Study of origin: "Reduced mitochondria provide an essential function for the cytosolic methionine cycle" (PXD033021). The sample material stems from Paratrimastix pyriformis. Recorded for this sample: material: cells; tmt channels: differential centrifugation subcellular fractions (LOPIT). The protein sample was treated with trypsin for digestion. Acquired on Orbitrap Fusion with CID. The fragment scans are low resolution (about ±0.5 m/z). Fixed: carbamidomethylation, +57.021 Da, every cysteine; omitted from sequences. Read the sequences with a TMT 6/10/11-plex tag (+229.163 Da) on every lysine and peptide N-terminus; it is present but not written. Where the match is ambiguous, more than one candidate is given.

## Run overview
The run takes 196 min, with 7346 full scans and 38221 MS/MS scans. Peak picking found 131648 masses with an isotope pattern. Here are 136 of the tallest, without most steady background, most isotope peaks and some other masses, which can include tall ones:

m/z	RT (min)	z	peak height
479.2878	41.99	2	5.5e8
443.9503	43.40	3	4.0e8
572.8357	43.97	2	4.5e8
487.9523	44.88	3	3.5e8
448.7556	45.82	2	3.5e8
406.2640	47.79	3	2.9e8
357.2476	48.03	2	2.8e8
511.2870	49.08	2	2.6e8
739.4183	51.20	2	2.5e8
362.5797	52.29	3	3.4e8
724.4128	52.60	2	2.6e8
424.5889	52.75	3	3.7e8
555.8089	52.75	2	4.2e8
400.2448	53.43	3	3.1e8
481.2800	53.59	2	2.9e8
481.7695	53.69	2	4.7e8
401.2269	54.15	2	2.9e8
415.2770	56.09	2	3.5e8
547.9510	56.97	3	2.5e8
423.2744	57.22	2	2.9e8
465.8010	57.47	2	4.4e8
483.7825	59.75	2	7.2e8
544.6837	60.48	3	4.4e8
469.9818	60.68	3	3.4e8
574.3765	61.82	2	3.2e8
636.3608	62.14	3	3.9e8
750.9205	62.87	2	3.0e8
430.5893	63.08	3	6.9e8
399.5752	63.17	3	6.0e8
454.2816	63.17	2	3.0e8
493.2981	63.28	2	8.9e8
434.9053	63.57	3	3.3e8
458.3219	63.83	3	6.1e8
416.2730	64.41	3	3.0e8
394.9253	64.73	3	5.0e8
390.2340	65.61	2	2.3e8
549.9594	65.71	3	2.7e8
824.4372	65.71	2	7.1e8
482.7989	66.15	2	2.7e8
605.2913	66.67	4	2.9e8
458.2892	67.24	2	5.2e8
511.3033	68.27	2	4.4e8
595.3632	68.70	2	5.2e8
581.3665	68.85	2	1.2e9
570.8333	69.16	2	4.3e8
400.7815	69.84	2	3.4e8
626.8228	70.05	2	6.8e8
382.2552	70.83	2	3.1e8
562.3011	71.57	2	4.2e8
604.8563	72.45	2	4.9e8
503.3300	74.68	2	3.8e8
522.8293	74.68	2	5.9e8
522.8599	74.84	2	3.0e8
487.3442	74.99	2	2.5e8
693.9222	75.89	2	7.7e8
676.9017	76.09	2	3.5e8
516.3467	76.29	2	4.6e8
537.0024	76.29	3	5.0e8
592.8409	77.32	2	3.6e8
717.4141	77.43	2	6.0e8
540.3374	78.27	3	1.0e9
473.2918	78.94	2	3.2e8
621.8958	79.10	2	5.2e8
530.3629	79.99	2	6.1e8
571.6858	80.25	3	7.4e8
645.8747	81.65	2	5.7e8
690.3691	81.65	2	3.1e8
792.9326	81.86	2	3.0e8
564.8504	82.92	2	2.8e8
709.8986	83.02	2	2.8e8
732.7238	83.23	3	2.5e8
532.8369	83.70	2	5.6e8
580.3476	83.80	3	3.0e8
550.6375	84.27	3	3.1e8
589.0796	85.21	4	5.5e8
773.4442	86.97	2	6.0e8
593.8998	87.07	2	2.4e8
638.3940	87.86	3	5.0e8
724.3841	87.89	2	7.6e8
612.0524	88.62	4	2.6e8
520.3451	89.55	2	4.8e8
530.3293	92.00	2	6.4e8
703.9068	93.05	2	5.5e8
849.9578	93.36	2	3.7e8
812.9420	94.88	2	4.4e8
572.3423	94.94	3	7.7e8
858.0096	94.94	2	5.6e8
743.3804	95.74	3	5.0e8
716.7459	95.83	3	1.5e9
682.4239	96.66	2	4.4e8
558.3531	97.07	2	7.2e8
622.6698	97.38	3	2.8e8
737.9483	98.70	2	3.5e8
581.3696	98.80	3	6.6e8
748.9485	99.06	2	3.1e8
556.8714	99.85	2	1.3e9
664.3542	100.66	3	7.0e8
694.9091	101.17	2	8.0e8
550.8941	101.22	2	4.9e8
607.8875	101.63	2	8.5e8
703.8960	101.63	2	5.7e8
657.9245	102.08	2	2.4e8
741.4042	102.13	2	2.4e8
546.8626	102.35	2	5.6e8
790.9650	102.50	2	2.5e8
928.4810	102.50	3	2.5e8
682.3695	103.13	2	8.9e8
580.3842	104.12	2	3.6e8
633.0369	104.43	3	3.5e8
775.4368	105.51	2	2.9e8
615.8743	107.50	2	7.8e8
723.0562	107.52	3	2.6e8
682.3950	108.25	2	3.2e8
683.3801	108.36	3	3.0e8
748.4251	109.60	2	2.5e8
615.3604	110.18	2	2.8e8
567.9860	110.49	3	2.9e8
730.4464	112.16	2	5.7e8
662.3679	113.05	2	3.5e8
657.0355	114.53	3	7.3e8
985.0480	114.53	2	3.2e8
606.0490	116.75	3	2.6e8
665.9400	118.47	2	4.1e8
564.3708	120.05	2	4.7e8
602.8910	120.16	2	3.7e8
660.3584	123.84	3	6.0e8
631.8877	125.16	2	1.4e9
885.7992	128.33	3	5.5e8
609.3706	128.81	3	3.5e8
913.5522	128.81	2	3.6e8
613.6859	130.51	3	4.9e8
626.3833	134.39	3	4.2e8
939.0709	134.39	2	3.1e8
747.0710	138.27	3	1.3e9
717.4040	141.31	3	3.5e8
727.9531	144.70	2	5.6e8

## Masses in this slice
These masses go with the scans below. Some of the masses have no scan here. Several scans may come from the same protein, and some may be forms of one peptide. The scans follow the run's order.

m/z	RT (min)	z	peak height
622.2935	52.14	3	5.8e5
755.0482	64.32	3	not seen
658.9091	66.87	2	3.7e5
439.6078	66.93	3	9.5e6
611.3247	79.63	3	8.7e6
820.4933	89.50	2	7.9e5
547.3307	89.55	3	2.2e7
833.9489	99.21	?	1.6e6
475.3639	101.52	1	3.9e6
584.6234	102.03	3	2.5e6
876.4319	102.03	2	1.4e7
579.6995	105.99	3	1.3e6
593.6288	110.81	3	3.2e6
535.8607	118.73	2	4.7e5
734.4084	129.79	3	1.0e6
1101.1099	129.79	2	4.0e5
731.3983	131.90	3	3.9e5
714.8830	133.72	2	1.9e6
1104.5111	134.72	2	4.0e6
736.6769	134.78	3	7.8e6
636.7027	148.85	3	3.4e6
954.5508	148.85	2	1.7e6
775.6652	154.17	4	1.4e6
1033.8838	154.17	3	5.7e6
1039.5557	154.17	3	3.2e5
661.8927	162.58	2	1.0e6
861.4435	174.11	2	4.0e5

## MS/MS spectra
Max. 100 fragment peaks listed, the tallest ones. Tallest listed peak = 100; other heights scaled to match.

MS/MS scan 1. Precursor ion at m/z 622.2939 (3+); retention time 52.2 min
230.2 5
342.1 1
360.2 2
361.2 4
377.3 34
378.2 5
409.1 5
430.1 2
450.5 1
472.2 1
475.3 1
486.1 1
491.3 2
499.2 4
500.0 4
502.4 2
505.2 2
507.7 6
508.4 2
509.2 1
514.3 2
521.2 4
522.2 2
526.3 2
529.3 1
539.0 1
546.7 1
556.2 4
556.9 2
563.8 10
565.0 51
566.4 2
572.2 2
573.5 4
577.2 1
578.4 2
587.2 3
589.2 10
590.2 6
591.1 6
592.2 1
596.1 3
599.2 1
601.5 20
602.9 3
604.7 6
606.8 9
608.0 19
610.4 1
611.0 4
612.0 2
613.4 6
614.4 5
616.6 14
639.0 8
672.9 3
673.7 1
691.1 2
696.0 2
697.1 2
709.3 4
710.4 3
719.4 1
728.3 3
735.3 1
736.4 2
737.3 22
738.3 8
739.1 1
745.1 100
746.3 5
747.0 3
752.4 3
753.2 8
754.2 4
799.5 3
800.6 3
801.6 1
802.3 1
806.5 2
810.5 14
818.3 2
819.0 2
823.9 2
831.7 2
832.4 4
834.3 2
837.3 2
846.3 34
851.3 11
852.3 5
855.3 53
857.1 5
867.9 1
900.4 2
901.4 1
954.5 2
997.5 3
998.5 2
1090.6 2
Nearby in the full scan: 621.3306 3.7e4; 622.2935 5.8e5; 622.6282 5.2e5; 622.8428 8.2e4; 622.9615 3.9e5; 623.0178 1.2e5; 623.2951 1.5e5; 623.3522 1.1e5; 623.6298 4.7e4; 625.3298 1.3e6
Peak assignments:
- y3 +MAR, 377.3
- y5 +PD, 589.2
- y9^2, 507.7
- y10^2 +N, 565.0
- y12^2 +SE, 672.9
- b1 +M, 361.2
- b2 +C, 521.2
- b3 +S, 608.0
- b4 +E, 737.3
- b5 +N, 851.3
- b12^2, 810.5
- b13^2 +A, 846.3
- y6 or b11^2, 745.1
- precursor-H2O^3, 616.6
- y3 M+1, 378.2
- b2 M+1, 522.2
- b4 M+1, 738.3
- b5 M+1, 852.3
Match: MCSENPTARPDMAR, high

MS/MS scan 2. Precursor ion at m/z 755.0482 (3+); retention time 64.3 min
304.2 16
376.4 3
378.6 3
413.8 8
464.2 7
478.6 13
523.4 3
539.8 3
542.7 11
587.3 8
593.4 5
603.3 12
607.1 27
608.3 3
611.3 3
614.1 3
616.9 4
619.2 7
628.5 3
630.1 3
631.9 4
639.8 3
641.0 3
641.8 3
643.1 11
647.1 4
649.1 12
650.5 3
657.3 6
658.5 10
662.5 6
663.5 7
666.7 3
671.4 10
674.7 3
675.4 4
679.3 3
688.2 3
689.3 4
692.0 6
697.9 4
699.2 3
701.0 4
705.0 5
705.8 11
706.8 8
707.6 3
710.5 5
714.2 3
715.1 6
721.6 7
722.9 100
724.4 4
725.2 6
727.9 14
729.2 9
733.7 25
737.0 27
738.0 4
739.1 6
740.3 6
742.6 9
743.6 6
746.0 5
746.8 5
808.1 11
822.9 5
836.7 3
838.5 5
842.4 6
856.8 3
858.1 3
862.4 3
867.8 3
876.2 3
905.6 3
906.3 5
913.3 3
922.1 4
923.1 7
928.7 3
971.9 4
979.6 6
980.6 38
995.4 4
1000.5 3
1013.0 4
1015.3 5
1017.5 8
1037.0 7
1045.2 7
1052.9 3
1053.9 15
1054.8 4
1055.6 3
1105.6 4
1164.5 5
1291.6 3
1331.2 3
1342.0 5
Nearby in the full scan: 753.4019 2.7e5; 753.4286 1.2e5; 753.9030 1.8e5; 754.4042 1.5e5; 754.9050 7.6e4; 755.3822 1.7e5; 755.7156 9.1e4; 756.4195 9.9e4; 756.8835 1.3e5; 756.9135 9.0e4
Peak assignments:
- y2 +ER, 304.2
- y5 +TED, 649.1
- b1 +K, 587.3
- b2 +A, 658.5
- b4^2 +PA, 413.8
- b5^2 +E, 478.6
- b6^2 +E, 542.7
- b8^2 +EA, 643.1
- b9^2 +G, 671.4
- b11^2 +CL, 808.1
- b14^2 +TED, 980.6
- b10-H2O^2, 742.6
Match: KAPAEEEAGCLTEDER, high

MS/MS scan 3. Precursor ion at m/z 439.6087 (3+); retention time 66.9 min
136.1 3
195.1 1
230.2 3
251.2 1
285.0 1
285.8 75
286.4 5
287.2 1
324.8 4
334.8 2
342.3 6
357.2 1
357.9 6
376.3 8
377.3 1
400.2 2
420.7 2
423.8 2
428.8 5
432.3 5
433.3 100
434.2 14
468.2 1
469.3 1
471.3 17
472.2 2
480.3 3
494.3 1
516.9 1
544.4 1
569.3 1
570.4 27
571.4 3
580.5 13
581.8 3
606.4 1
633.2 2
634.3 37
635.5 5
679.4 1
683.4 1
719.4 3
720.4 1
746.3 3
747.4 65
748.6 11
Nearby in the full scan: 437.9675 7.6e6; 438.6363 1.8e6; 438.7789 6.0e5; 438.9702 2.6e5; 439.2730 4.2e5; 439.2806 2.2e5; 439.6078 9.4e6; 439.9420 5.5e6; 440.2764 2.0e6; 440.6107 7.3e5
Peak assignments:
- y1 +K, 376.3
- y2 +G, 433.3
- y3 +H, 570.4
- y3^2, 285.8
- y4 +L, 683.4
- y4^2, 342.3
- y5^2 +Y, 423.8
- b4, 634.3
- b5 +L, 747.4
- b3 or b7^2, 471.3
- imm Y, 136.1
- y1 M+1, 377.3
- y2 M+1, 434.2
- y3 M+1, 571.4
- b4 M+1, 635.5
- b5 M+1, 748.6
Match: GLAYLHGK, high

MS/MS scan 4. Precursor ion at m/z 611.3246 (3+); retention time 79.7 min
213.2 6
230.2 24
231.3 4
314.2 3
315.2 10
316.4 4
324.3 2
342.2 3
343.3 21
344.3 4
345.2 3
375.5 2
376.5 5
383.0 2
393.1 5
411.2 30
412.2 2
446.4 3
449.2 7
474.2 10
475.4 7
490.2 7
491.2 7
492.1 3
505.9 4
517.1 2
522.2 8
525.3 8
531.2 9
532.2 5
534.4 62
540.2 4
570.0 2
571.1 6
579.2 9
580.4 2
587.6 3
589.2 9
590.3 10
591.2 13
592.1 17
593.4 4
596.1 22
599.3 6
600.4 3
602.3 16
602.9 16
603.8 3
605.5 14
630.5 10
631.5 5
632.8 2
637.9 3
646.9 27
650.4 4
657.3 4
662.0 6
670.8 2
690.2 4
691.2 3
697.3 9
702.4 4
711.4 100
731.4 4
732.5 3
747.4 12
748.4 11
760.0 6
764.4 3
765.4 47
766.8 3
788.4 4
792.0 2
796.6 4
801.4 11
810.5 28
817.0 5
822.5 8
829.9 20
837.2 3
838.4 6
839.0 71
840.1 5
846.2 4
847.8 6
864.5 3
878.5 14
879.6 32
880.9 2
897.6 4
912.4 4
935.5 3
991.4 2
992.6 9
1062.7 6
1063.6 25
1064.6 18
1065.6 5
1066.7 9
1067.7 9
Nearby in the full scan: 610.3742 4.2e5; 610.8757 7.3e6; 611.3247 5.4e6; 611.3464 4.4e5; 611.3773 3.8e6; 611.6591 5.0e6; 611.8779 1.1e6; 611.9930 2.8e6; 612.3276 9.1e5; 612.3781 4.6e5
Peak assignments:
- y2 +GH, 213.2
- y3 +T, 314.2
- y4 +P, 411.2
- y5 +E, 540.2
- y6 +K, 897.6
- y8^2 +GL, 534.4
- y9^2 +D, 592.1
- b3 +DFS, 579.2
- b4 +A, 650.4
- b5 +D, 765.4
- b6 +G, 822.5
- b7 +L, 935.5
- b8^2 +K, 646.9
- b9^2 +E, 711.4
- b11^2 +PT, 810.5
- b12^2 +G, 839.0
- b2-H2O, 474.2
- b5-H2O, 747.4
- b11-H2O^2, 801.4
- b12-H2O^2, 829.9
- precursor-H2O^3, 605.5
- y4 M+1, 412.2
Match: DFSADGLKEPTGH, high

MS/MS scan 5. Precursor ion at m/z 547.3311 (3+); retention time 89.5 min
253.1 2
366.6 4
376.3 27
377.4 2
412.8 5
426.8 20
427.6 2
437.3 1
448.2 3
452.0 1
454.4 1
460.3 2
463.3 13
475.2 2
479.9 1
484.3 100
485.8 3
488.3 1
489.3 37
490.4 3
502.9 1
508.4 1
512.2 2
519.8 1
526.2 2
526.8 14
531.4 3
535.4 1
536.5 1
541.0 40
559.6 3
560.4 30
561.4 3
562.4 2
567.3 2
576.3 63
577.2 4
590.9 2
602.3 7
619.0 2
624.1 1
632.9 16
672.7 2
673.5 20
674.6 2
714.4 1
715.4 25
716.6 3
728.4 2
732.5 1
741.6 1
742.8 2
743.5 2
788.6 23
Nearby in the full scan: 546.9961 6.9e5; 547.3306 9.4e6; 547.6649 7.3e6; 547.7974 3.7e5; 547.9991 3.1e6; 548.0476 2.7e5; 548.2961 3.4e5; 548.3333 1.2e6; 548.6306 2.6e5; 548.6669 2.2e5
Peak assignments:
- y1 +K, 376.3
- y2 +L, 489.3
- y3 +A, 560.4
- y4 +L, 673.5
- y5 +D, 788.6
- y6^2 +H, 463.3
- b2 +TE, 460.3
- b3 +A, 531.4
- b4 +A, 602.3
- b5 +L, 715.4
- b6^2 +H, 426.8
- b7^2 +D, 484.3
- b8^2 +L, 541.0
- b9^2 +A, 576.3
- b10^2 +L, 632.9
- b9-H2O^2, 567.3
- y1 M+1, 377.4
- y2 M+1, 490.4
- y3 M+1, 561.4
- y4 M+1, 674.6
- b5 M+1, 716.6
Match: TEAALHDLALK, high

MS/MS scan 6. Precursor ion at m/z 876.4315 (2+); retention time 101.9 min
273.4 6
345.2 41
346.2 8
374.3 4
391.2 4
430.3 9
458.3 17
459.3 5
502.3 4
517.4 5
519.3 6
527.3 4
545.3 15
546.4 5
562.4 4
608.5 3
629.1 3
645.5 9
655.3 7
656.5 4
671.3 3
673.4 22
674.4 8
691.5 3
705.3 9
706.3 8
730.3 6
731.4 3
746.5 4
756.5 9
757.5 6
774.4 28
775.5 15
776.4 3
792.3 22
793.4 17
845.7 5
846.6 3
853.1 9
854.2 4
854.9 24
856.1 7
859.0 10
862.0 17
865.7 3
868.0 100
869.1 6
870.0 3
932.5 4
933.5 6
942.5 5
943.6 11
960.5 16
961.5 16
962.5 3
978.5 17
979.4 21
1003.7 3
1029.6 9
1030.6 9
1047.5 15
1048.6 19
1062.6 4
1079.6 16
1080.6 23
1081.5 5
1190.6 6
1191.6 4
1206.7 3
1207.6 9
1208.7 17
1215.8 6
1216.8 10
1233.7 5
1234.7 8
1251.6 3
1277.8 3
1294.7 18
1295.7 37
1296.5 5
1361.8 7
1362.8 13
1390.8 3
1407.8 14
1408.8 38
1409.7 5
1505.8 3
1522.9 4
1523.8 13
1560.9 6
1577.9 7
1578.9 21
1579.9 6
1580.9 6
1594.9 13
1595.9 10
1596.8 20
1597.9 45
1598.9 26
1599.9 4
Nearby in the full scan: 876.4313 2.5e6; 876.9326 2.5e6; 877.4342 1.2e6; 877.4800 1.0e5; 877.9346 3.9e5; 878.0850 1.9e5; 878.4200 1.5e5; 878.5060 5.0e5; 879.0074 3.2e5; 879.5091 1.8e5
Peak assignments:
- y3 +SER, 391.2
- y4 +Q, 519.3
- y5 +W, 705.3
- y6 +S, 792.3
- y7 +W, 978.5
- y8 +T, 1079.6
- y9 +Q, 1207.6
- y10 +S, 1294.7
- y11 +L, 1407.8
- b1 +D, 345.2
- b2 +L, 458.3
- b3 +S, 545.3
- b4 +Q, 673.4
- b5 +T, 774.4
- b6 +W, 960.5
- b7 +S, 1047.5
- b8 +W, 1233.7
- b9 +Q, 1361.8
- b11 +SE, 1577.9
- y3-NH3, 374.3
- y4-NH3, 502.3
- y7-NH3, 961.5
- y8-NH3, 1062.6
- y9-NH3, 1190.6
- b3-H2O, 527.3
- b4-H2O, 655.3
- b5-H2O, 756.5
- b6-H2O, 942.5
- b7-H2O, 1029.6
- b8-H2O, 1215.8
- a2, 430.3
- a3, 517.4
- a4, 645.5
- a5, 746.5
- b2 M+1, 459.3
- b3 M+1, 546.4
- b4 M+1, 674.4
- b5 M+1, 775.5
- y7-NH3 M+1, 962.5
- y9-NH3 M+1, 1191.6
Match: DLSQTWSWQSER, high

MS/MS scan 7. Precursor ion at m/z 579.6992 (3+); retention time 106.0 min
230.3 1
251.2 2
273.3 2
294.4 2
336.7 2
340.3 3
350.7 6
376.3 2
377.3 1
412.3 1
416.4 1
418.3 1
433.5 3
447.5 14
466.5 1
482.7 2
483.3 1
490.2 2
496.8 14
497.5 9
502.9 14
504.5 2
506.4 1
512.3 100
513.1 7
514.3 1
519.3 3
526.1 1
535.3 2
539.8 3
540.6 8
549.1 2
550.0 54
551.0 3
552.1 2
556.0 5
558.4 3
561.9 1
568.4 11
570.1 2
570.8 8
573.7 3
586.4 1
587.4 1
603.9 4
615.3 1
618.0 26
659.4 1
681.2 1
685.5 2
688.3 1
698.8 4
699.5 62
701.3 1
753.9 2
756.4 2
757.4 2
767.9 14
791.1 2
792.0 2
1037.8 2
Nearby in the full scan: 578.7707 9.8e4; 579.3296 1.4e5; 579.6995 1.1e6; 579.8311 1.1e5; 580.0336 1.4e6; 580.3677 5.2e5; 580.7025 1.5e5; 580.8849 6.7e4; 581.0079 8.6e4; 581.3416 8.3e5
Peak assignments:
- y3 +HLA, 340.3
- y4 +Y, 502.9
- y10^2, 519.3
- b1^2 +K, 294.4
- b2^2 +L, 350.7
- b6^2, 539.8
- b7^2 +G, 568.4
- b8^2 +V, 618.0
- b9^2 +Y, 699.5
- b10^2 +H, 767.9
- b10^3, 512.3
- b11^3 +L, 550.0
Match: KLPPLAGVYHLA, high

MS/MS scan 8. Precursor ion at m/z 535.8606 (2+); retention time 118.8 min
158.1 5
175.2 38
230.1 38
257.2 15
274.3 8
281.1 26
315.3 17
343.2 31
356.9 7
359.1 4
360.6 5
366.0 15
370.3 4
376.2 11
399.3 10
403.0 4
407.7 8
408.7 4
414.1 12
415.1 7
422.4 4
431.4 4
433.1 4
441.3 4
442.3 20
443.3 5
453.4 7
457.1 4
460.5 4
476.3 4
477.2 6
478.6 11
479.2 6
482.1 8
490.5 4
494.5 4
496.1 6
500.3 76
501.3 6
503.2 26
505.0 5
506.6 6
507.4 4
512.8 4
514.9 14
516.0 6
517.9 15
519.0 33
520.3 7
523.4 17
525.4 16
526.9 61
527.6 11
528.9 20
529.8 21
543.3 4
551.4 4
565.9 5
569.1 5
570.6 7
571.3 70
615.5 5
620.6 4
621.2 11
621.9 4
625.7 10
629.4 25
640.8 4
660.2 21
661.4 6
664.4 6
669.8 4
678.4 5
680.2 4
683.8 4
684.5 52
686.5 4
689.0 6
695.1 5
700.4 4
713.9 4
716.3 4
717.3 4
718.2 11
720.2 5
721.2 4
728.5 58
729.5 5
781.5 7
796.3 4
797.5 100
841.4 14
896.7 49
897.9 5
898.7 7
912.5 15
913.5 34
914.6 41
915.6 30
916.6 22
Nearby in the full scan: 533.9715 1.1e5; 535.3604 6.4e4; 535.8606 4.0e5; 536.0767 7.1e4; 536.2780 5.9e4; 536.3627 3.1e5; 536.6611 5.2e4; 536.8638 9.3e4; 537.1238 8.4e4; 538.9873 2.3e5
Peak assignments:
- y1 +R, 175.2
- y2 +V, 274.3
- y4 +LL, 500.3
- y5 +E, 629.4
- y6 +V, 728.5
- b1 +L, 343.2
- b2 +V, 442.3
- b3 +E, 571.3
- b4 +L, 684.5
- b5 +L, 797.5
- b6 +V, 896.7
- y1-NH3, 158.1
- y2-NH3, 257.2
- a1, 315.3
- a3, 543.3
- precursor-H2O^2, 526.9
- b2 M+1, 443.3
- y4 M+1, 501.3
- y6 M+1, 729.5
Match: LVELLVR, high

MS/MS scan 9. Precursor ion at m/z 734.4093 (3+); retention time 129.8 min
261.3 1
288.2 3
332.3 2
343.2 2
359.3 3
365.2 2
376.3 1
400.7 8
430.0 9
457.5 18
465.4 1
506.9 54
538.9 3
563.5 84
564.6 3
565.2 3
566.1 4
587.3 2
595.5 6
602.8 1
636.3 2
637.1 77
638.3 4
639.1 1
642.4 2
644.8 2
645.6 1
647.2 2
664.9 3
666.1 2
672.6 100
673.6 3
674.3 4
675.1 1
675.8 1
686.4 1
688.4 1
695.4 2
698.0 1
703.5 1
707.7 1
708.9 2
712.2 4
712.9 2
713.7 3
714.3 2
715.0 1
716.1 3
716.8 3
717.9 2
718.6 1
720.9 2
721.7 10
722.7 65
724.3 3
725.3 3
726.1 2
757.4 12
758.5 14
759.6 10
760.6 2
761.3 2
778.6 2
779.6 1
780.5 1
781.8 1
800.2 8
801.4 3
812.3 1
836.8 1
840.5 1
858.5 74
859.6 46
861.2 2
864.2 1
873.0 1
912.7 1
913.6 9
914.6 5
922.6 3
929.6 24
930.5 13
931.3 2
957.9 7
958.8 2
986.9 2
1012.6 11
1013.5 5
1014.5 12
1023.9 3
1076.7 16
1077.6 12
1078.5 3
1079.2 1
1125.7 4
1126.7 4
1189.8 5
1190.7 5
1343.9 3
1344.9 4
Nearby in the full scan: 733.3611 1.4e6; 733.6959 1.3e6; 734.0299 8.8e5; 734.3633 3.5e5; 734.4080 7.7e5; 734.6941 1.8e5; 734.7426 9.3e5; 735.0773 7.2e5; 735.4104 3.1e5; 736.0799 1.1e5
Peak assignments:
- y2 +LR, 288.2
- y3 +A, 359.3
- y6 +SEV, 674.3
- y8 +PS, 858.5
- y8^2, 430.0
- y9 +A, 929.6
- y10 +F, 1076.7
- y10^2, 538.9
- y11 +I, 1189.8
- y11^2, 595.5
- b6^2, 400.7
- b7 +L, 913.6
- b7^2, 457.5
- b8 +V, 1012.6
- b8^2, 506.9
- b9 +I, 1125.7
- b9^2, 563.5
- b10^2 +F, 637.1
- b11 +A, 1343.9
- b11^2, 672.6
- b18^2, 1014.5
- y6 M+1, 675.1
- y8 M+1, 859.6
- b7 M+1, 914.6
- y9 M+1, 930.5
- b8 M+1, 1013.5
- y10 M+1, 1077.6
Match: AGQDQALVIFAPSSEVALR, high

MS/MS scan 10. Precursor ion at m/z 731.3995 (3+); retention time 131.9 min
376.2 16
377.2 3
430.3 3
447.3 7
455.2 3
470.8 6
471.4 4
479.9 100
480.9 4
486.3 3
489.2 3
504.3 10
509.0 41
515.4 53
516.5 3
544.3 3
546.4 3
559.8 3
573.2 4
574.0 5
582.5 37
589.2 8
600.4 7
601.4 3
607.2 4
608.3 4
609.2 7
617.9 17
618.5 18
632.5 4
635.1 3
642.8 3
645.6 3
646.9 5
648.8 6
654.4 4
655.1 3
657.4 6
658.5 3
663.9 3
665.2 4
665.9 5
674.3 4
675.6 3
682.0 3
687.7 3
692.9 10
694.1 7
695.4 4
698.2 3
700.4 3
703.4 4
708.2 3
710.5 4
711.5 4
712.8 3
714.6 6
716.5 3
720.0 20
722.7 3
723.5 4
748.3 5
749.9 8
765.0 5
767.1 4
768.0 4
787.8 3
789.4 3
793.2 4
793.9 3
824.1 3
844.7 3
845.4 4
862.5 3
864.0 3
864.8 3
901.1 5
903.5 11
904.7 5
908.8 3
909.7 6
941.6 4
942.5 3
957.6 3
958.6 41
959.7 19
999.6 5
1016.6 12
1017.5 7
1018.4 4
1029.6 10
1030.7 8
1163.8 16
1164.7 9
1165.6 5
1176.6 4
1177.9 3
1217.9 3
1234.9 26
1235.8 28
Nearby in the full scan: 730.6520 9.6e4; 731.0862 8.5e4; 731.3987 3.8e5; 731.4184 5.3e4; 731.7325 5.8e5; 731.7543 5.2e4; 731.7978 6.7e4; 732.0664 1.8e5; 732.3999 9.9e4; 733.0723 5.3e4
Peak assignments:
- y1 +K, 376.2
- y2 +Q, 504.3
- y6, 958.6
- y6^2, 479.9
- y7 +A, 1029.6
- y8 +F, 1176.6
- y8^2, 589.2
- b2 +SL, 430.3
- b5 +LMN(deam), 789.4
- b6 +N, 903.5
- b7 +L, 1016.6
- b7^2, 509.0
- b8 +F, 1163.8
- b8^2, 582.5
- b9 +A, 1234.9
- b9^2, 617.9
- a3 or y7^2, 515.4
- y1 M+1, 377.2
- b6 M+1, 904.7
- y6 M+1, 959.7
- b7 M+1, 1017.5
- y7 M+1, 1030.7
- b8 M+1, 1164.7
Match: SLLMN(deam)NLFAPNDQQK, fairly high; alternatively SLLMNN(deam)LFAPNDQQK, very low
Same sequence; the site is what is uncertain.

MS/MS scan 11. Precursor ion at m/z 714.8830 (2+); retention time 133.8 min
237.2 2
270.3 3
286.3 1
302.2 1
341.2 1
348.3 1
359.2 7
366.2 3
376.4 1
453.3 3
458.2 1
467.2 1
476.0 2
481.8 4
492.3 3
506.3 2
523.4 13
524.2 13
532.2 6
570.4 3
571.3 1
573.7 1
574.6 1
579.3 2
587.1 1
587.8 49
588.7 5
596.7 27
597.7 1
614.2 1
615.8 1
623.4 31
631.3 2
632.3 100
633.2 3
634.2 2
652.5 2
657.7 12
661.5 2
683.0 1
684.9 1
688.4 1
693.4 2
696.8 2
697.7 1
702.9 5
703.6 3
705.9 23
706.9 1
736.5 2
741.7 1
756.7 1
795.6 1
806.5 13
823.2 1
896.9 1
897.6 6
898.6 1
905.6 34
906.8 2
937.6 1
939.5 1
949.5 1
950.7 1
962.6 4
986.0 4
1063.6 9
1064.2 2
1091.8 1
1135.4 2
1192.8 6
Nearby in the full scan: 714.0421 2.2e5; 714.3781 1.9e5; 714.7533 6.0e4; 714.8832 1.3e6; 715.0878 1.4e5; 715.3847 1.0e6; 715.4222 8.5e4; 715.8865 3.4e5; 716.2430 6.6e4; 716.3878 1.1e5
Peak assignments:
- y2 +AF, 237.2
- y3 +E, 366.2
- y5 +GT, 524.2
- y6 +V, 623.4
- b2 +YV, 492.3
- b4 +SN, 693.4
- b5 +L, 806.5
- b6 +V, 905.6
- b7 +G, 962.6
- b8 +T, 1063.6
- b9 +E, 1192.8
- y5-H2O, 506.3
- precursor-H2O^2, 705.9
Match: YVSNLVGTEAF, high

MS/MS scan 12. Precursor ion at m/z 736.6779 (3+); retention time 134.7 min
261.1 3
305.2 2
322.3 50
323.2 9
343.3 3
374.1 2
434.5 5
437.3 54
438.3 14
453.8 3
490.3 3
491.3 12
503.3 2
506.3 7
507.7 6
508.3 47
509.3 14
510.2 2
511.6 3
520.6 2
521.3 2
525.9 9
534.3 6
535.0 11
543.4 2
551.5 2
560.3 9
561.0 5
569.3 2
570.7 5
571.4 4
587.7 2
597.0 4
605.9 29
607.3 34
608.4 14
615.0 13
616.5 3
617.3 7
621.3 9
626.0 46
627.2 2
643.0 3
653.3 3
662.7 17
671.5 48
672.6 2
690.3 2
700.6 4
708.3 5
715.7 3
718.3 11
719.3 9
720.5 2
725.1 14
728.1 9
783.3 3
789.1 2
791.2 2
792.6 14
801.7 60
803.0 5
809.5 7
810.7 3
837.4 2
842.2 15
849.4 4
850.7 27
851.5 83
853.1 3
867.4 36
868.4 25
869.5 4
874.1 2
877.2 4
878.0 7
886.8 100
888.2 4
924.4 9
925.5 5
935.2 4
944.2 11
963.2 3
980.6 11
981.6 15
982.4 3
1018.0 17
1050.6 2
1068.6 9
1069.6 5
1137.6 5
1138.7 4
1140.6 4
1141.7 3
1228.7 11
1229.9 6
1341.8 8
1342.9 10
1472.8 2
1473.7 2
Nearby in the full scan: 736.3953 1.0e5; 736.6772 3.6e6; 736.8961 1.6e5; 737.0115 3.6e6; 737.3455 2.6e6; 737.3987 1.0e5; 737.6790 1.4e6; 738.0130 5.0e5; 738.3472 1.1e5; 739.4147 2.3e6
Peak assignments:
- y2 +FR, 322.3
- y3 +D, 437.3
- y4 +A, 508.3
- y5 +V, 607.3
- y7 +ME, 867.4
- y8 +L, 980.6
- y9 +C, 1140.6
- y11^2 +GS, 643.0
- b1 +L, 343.3
- b2 +Y, 506.3
- b3 +D, 621.3
- b5 +ST, 809.5
- b7 +DG, 981.6
- b8 +S, 1068.6
- b8^2, 535.0
- b9 +C, 1228.7
- b9^2, 615.0
- b10 +L, 1341.8
- b10^2, 671.5
- b11 +M, 1472.8
- b12^2 +E, 801.7
- b14^2 +VA, 886.8
- b15^2 +D, 944.2
- y2-NH3, 305.2
- y4-H2O, 490.3
- y7-H2O, 849.4
- b8-H2O^2, 525.9
- b10-H2O^2, 662.7
- b11-H2O^2, 728.1
- b12-H2O^2, 792.6
- b13-H2O^2, 842.2
- b9-H2O^2 or y10-NH3^2, 605.9
- b6 or y16-H2O^2, 924.4
- y3 M+1, 438.3
- y4 M+1, 509.3
- y5 M+1, 608.4
- y7 M+1, 868.4
- b7 M+1, 982.4
- b8 M+1, 1069.6
- y9 M+1, 1141.7
- b11 M+1, 1473.7
Match: LYDSTDGSCLMEVADFR, high

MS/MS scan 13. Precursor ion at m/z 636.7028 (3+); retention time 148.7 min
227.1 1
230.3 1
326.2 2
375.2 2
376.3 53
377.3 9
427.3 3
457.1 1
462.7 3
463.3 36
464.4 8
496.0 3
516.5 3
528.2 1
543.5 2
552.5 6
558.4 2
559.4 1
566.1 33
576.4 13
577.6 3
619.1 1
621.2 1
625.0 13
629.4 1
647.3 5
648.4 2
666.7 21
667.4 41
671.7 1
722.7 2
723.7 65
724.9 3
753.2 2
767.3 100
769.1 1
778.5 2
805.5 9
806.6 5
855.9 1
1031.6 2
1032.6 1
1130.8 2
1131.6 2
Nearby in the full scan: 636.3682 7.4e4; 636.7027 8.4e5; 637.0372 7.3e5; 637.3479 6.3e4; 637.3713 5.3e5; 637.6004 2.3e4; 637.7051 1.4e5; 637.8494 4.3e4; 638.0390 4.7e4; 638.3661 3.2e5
Peak assignments:
- y1 +K, 376.3
- y2 +S, 463.3
- y3 +L, 576.4
- y4 +A, 647.3
- y5 +M, 778.5
- y8^2 +PEV, 552.5
- b5, 805.5
- b7 +PE, 1031.6
- b7^2, 516.5
- b8 +V, 1130.8
- b8^2, 566.1
- b10^2 +MA, 666.7
- b11^2 +L, 723.7
- b12^2 +S, 767.3
- y3-H2O, 558.4
- y8-H2O^2, 543.5
- y1 M+1, 377.3
- y2 M+1, 464.4
- y3-H2O M+1, 559.4
- y3 M+1, 577.6
- y4 M+1, 648.4
- b5 M+1, 806.6
- b7 M+1, 1032.6
Match: LYDLAPEVMALSK, high

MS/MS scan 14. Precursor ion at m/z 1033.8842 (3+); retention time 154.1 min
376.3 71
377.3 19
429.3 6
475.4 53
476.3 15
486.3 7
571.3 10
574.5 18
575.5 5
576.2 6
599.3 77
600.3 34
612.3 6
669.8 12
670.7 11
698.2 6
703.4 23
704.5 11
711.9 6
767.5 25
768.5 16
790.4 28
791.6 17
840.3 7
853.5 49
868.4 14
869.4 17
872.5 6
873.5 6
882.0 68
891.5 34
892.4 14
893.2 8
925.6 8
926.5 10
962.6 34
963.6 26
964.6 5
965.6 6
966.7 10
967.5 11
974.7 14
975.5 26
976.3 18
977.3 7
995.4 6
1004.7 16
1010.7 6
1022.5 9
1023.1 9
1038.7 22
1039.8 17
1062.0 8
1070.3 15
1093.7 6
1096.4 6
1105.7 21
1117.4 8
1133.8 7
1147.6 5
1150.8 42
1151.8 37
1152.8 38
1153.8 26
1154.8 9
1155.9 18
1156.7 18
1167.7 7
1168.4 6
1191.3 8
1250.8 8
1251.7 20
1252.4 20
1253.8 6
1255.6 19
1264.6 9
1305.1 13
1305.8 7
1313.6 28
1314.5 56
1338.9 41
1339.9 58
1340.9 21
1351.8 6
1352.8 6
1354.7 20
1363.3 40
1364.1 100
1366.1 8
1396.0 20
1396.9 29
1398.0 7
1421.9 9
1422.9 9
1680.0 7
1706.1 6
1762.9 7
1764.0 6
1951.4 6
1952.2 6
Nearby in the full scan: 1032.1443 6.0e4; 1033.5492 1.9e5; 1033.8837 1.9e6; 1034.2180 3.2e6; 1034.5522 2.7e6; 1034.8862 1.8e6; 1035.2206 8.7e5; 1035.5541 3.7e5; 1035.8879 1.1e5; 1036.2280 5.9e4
Peak assignments:
- y1 +K, 376.3
- y2 +V, 475.4
- y3 +V, 574.5
- y4 +E, 703.4
- y5 +S, 790.4
- y6 +T, 891.5
- y7 +A, 962.6
- y8 +M, 1093.7
- y9 +G, 1150.8
- y12 +GDV, 1421.9
- y16^2, 974.7
- b2 +AQ, 429.3
- b3 +G, 486.3
- b4 +L, 599.3
- b6 +PA, 767.5
- b8 +TG, 925.6
- b9 +I, 1038.7
- b10 +N, 1152.8
- b11 +W, 1338.9
- b12 +G, 1396.0
- b17^2, 975.5
- b21^2, 1155.9
- b24^2 +SEV, 1313.6
- y9-NH3, 1133.8
- y15-H2O^2, 872.5
- y16-H2O^2, 965.6
- b17-H2O^2, 966.7
- a9, 1010.7
- b7 or b15^2, 868.4
- y1 M+1, 377.3
- y2 M+1, 476.3
- y3 M+1, 575.5
- b4 M+1, 600.3
- y4 M+1, 704.5
- b6 M+1, 768.5
- y5 M+1, 791.6
- y6 M+1, 892.4
- y7 M+1, 963.6
- b9 M+1, 1039.8
- y9 M+1, 1151.8
- b10 M+1, 1153.8
- y12 M+1, 1422.9
Match: AQGLPATGINWGPWGDVGMATSEVVK, high

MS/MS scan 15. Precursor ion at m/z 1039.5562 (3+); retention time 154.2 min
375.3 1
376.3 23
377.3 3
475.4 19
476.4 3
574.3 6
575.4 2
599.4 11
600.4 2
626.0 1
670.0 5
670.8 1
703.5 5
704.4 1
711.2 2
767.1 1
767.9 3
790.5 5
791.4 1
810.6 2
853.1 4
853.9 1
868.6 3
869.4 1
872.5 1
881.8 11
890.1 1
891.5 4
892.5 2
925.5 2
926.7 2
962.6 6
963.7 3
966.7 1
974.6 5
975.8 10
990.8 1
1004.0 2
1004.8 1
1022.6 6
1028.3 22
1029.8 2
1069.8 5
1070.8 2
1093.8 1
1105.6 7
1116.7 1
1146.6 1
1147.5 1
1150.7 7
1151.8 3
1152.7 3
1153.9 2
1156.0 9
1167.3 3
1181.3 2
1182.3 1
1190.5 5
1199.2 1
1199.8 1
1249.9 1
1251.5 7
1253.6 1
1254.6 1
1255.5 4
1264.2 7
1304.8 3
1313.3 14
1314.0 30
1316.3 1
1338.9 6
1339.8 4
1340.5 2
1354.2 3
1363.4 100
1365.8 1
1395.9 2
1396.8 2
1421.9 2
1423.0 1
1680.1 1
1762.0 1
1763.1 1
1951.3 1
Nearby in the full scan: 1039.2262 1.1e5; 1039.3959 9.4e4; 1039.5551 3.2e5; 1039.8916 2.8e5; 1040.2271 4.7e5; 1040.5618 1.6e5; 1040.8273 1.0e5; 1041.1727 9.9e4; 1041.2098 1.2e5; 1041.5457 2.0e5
Peak assignments:
- y1 +K, 376.3
- y2 +V, 475.4
- y3 +V, 574.3
- y4 +E, 703.5
- y5 +S, 790.5
- y6 +T, 891.5
- y7 +A, 962.6
- b4, 599.4
- b8, 925.5
- b10 +IN, 1152.7
- b11 +W, 1338.9
- b17^2, 975.8
- y1 M+1, 377.3
- y2 M+1, 476.4
- y3 M+1, 575.4
- b4 M+1, 600.4
- y4 M+1, 704.4
- y5 M+1, 791.4
- y6 M+1, 892.5
- b8 M+1, 926.7
- y7 M+1, 963.7
- b10 M+1, 1153.9
- b11 M+1, 1339.8
Match: AQGLPATGINWGPWGDVGM(ox)ATSEVVK via the M+1 peak, medium; alternatively AQGLPATGINWGPW(ox)GDVGMATSEVVK via the M+1 peak, very low; alternatively AQGLPATGIN(deam)WGPWGDVGM(ox)ATSEVVK, very low

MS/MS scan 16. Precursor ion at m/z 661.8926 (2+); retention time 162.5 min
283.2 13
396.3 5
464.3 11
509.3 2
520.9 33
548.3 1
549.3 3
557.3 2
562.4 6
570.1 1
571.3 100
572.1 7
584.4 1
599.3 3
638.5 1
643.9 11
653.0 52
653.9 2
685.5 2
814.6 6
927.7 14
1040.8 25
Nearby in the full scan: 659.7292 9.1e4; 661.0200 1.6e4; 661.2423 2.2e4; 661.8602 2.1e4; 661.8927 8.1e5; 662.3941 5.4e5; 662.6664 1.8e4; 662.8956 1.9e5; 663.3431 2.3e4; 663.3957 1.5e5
Peak assignments:
- y2 +TY, 283.2
- y3 +L, 396.3
- y4 +I, 509.3
- b3 +QIL, 584.4
- b4 +T, 685.5
- b5 +E, 814.6
- b6 +I, 927.7
- b7 +L, 1040.8
- precursor-H2O^2, 653.0
Match: QILTEILTY, high

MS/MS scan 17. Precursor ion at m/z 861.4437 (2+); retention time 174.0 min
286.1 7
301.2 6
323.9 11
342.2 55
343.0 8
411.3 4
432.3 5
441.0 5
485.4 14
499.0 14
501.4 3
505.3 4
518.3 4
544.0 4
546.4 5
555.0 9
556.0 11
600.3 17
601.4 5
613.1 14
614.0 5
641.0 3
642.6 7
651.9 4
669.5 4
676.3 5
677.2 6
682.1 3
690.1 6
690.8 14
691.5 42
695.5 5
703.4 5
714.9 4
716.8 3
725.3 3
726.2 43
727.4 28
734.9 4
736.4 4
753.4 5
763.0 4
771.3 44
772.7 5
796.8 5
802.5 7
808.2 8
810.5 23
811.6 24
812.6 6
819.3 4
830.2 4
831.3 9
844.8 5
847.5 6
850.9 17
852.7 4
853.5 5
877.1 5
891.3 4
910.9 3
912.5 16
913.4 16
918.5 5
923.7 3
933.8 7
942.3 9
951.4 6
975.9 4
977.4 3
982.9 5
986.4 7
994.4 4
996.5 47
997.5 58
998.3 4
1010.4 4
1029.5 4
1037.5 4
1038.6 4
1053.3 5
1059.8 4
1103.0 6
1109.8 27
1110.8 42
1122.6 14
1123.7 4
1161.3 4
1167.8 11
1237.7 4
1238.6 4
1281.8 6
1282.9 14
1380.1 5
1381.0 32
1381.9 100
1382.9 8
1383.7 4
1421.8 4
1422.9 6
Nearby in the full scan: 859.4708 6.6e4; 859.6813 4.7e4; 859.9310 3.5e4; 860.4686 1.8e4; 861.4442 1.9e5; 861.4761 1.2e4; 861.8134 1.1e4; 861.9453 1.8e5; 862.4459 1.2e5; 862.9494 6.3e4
Peak assignments:
- y2 +CY, 342.2
- y4 +DV, 556.0
- y5 +G, 613.1
- y6 +L, 726.2
- y7 +W, 912.5
- y9 +PL, 1122.6
- y10 +D, 1237.7
- y12 +AL, 1421.8
- b1 +A, 301.2
- b3 +AL, 485.4
- b4 +D, 600.3
- b6 +PL, 810.5
- b7 +W, 996.5
- b8 +L, 1109.8
- b10 +GD, 1281.8
- b11 +V, 1381.0
- a5, 669.5
- b4 M+1, 601.4
- y5 M+1, 614.0
- y9 M+1, 1123.7
Match: AALDPLWLGDVCY, high

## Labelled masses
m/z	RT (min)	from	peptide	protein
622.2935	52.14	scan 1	MCSENPTARPDMAR	Narbonolide/10-deoxymethynolide synthase PikA1 (A0ABQ8U9J5)
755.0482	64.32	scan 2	KAPAEEEAGCLTEDER	Narbonolide/10-deoxymethynolide synthase PikA1 (A0ABQ8U9J5)
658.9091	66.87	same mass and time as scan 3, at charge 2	GLAYLHGK	Narbonolide/10-deoxymethynolide synthase PikA1 (A0ABQ8U9J5)
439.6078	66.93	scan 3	GLAYLHGK	Narbonolide/10-deoxymethynolide synthase PikA1 (A0ABQ8U9J5)
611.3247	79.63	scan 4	DFSADGLKEPTGH	Narbonolide/10-deoxymethynolide synthase PikA1 (A0ABQ8U9J5)
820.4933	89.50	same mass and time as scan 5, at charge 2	TEAALHDLALK	Narbonolide/10-deoxymethynolide synthase PikA1 (A0ABQ8U9J5)
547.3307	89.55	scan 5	TEAALHDLALK	Narbonolide/10-deoxymethynolide synthase PikA1 (A0ABQ8U9J5)
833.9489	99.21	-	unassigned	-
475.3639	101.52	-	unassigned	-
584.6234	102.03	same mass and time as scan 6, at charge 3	DLSQTWSWQSER	Narbonolide/10-deoxymethynolide synthase PikA1 (A0ABQ8U9J5)
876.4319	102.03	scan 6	DLSQTWSWQSER	Narbonolide/10-deoxymethynolide synthase PikA1 (A0ABQ8U9J5)
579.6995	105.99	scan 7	KLPPLAGVYHLA	Narbonolide/10-deoxymethynolide synthase PikA1 (A0ABQ8U9J5)
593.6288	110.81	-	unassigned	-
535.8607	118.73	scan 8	LVELLVR	Narbonolide/10-deoxymethynolide synthase PikA1 (A0ABQ8U9J5)
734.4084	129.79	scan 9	AGQDQALVIFAPSSEVALR	Narbonolide/10-deoxymethynolide synthase PikA1 (A0ABQ8U9J5)
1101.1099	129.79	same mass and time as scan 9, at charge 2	AGQDQALVIFAPSSEVALR	Narbonolide/10-deoxymethynolide synthase PikA1 (A0ABQ8U9J5)
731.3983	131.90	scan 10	SLLMN(deam)NLFAPNDQQK (site uncertain)	Narbonolide/10-deoxymethynolide synthase PikA1 (A0ABQ8U9J5)
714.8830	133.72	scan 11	YVSNLVGTEAF	Narbonolide/10-deoxymethynolide synthase PikA1 (A0ABQ8U9J5)
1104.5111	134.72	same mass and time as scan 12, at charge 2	LYDSTDGSCLMEVADFR	Narbonolide/10-deoxymethynolide synthase PikA1 (A0ABQ8U9J5)
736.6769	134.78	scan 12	LYDSTDGSCLMEVADFR	Narbonolide/10-deoxymethynolide synthase PikA1 (A0ABQ8U9J5)
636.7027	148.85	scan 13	LYDLAPEVMALSK	Narbonolide/10-deoxymethynolide synthase PikA1 (A0ABQ8U9J5)
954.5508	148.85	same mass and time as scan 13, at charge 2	LYDLAPEVMALSK	Narbonolide/10-deoxymethynolide synthase PikA1 (A0ABQ8U9J5)
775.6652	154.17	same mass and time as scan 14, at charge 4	AQGLPATGINWGPWGDVGMATSEVVK	Narbonolide/10-deoxymethynolide synthase PikA1 (A0ABQ8U9J5)
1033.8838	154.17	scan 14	AQGLPATGINWGPWGDVGMATSEVVK	Narbonolide/10-deoxymethynolide synthase PikA1 (A0ABQ8U9J5)
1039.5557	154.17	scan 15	AQGLPATGINWGPWGDVGM(ox)ATSEVVK via the M+1 peak (uncertain)	Narbonolide/10-deoxymethynolide synthase PikA1 (A0ABQ8U9J5), if the peptide is right
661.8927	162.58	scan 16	QILTEILTY	Narbonolide/10-deoxymethynolide synthase PikA1 (A0ABQ8U9J5)
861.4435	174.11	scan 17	AALDPLWLGDVCY	Narbonolide/10-deoxymethynolide synthase PikA1 (A0ABQ8U9J5)

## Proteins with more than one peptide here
- Scans 1, 2, 3, 4, 5, 6, 7, 8, 9, 10, 11, 12, 13, 14, 16 and 17: 16 peptides of Narbonolide/10-deoxymethynolide synthase PikA1 (PAPYR_8948, A0ABQ8U9J5). These scans cover residues 14085-14097, 14105-14115, 14128-14140, 14852-14868, 14911-14929, 15115-15126, 15142-15154, 15187-15201, 15242-15253, 15330-15355, 16040-16050, 16090-16098, 16596-16603, 16742-16762 and 16929-16944 of its 17079 residues. Scan 15 may belong here too.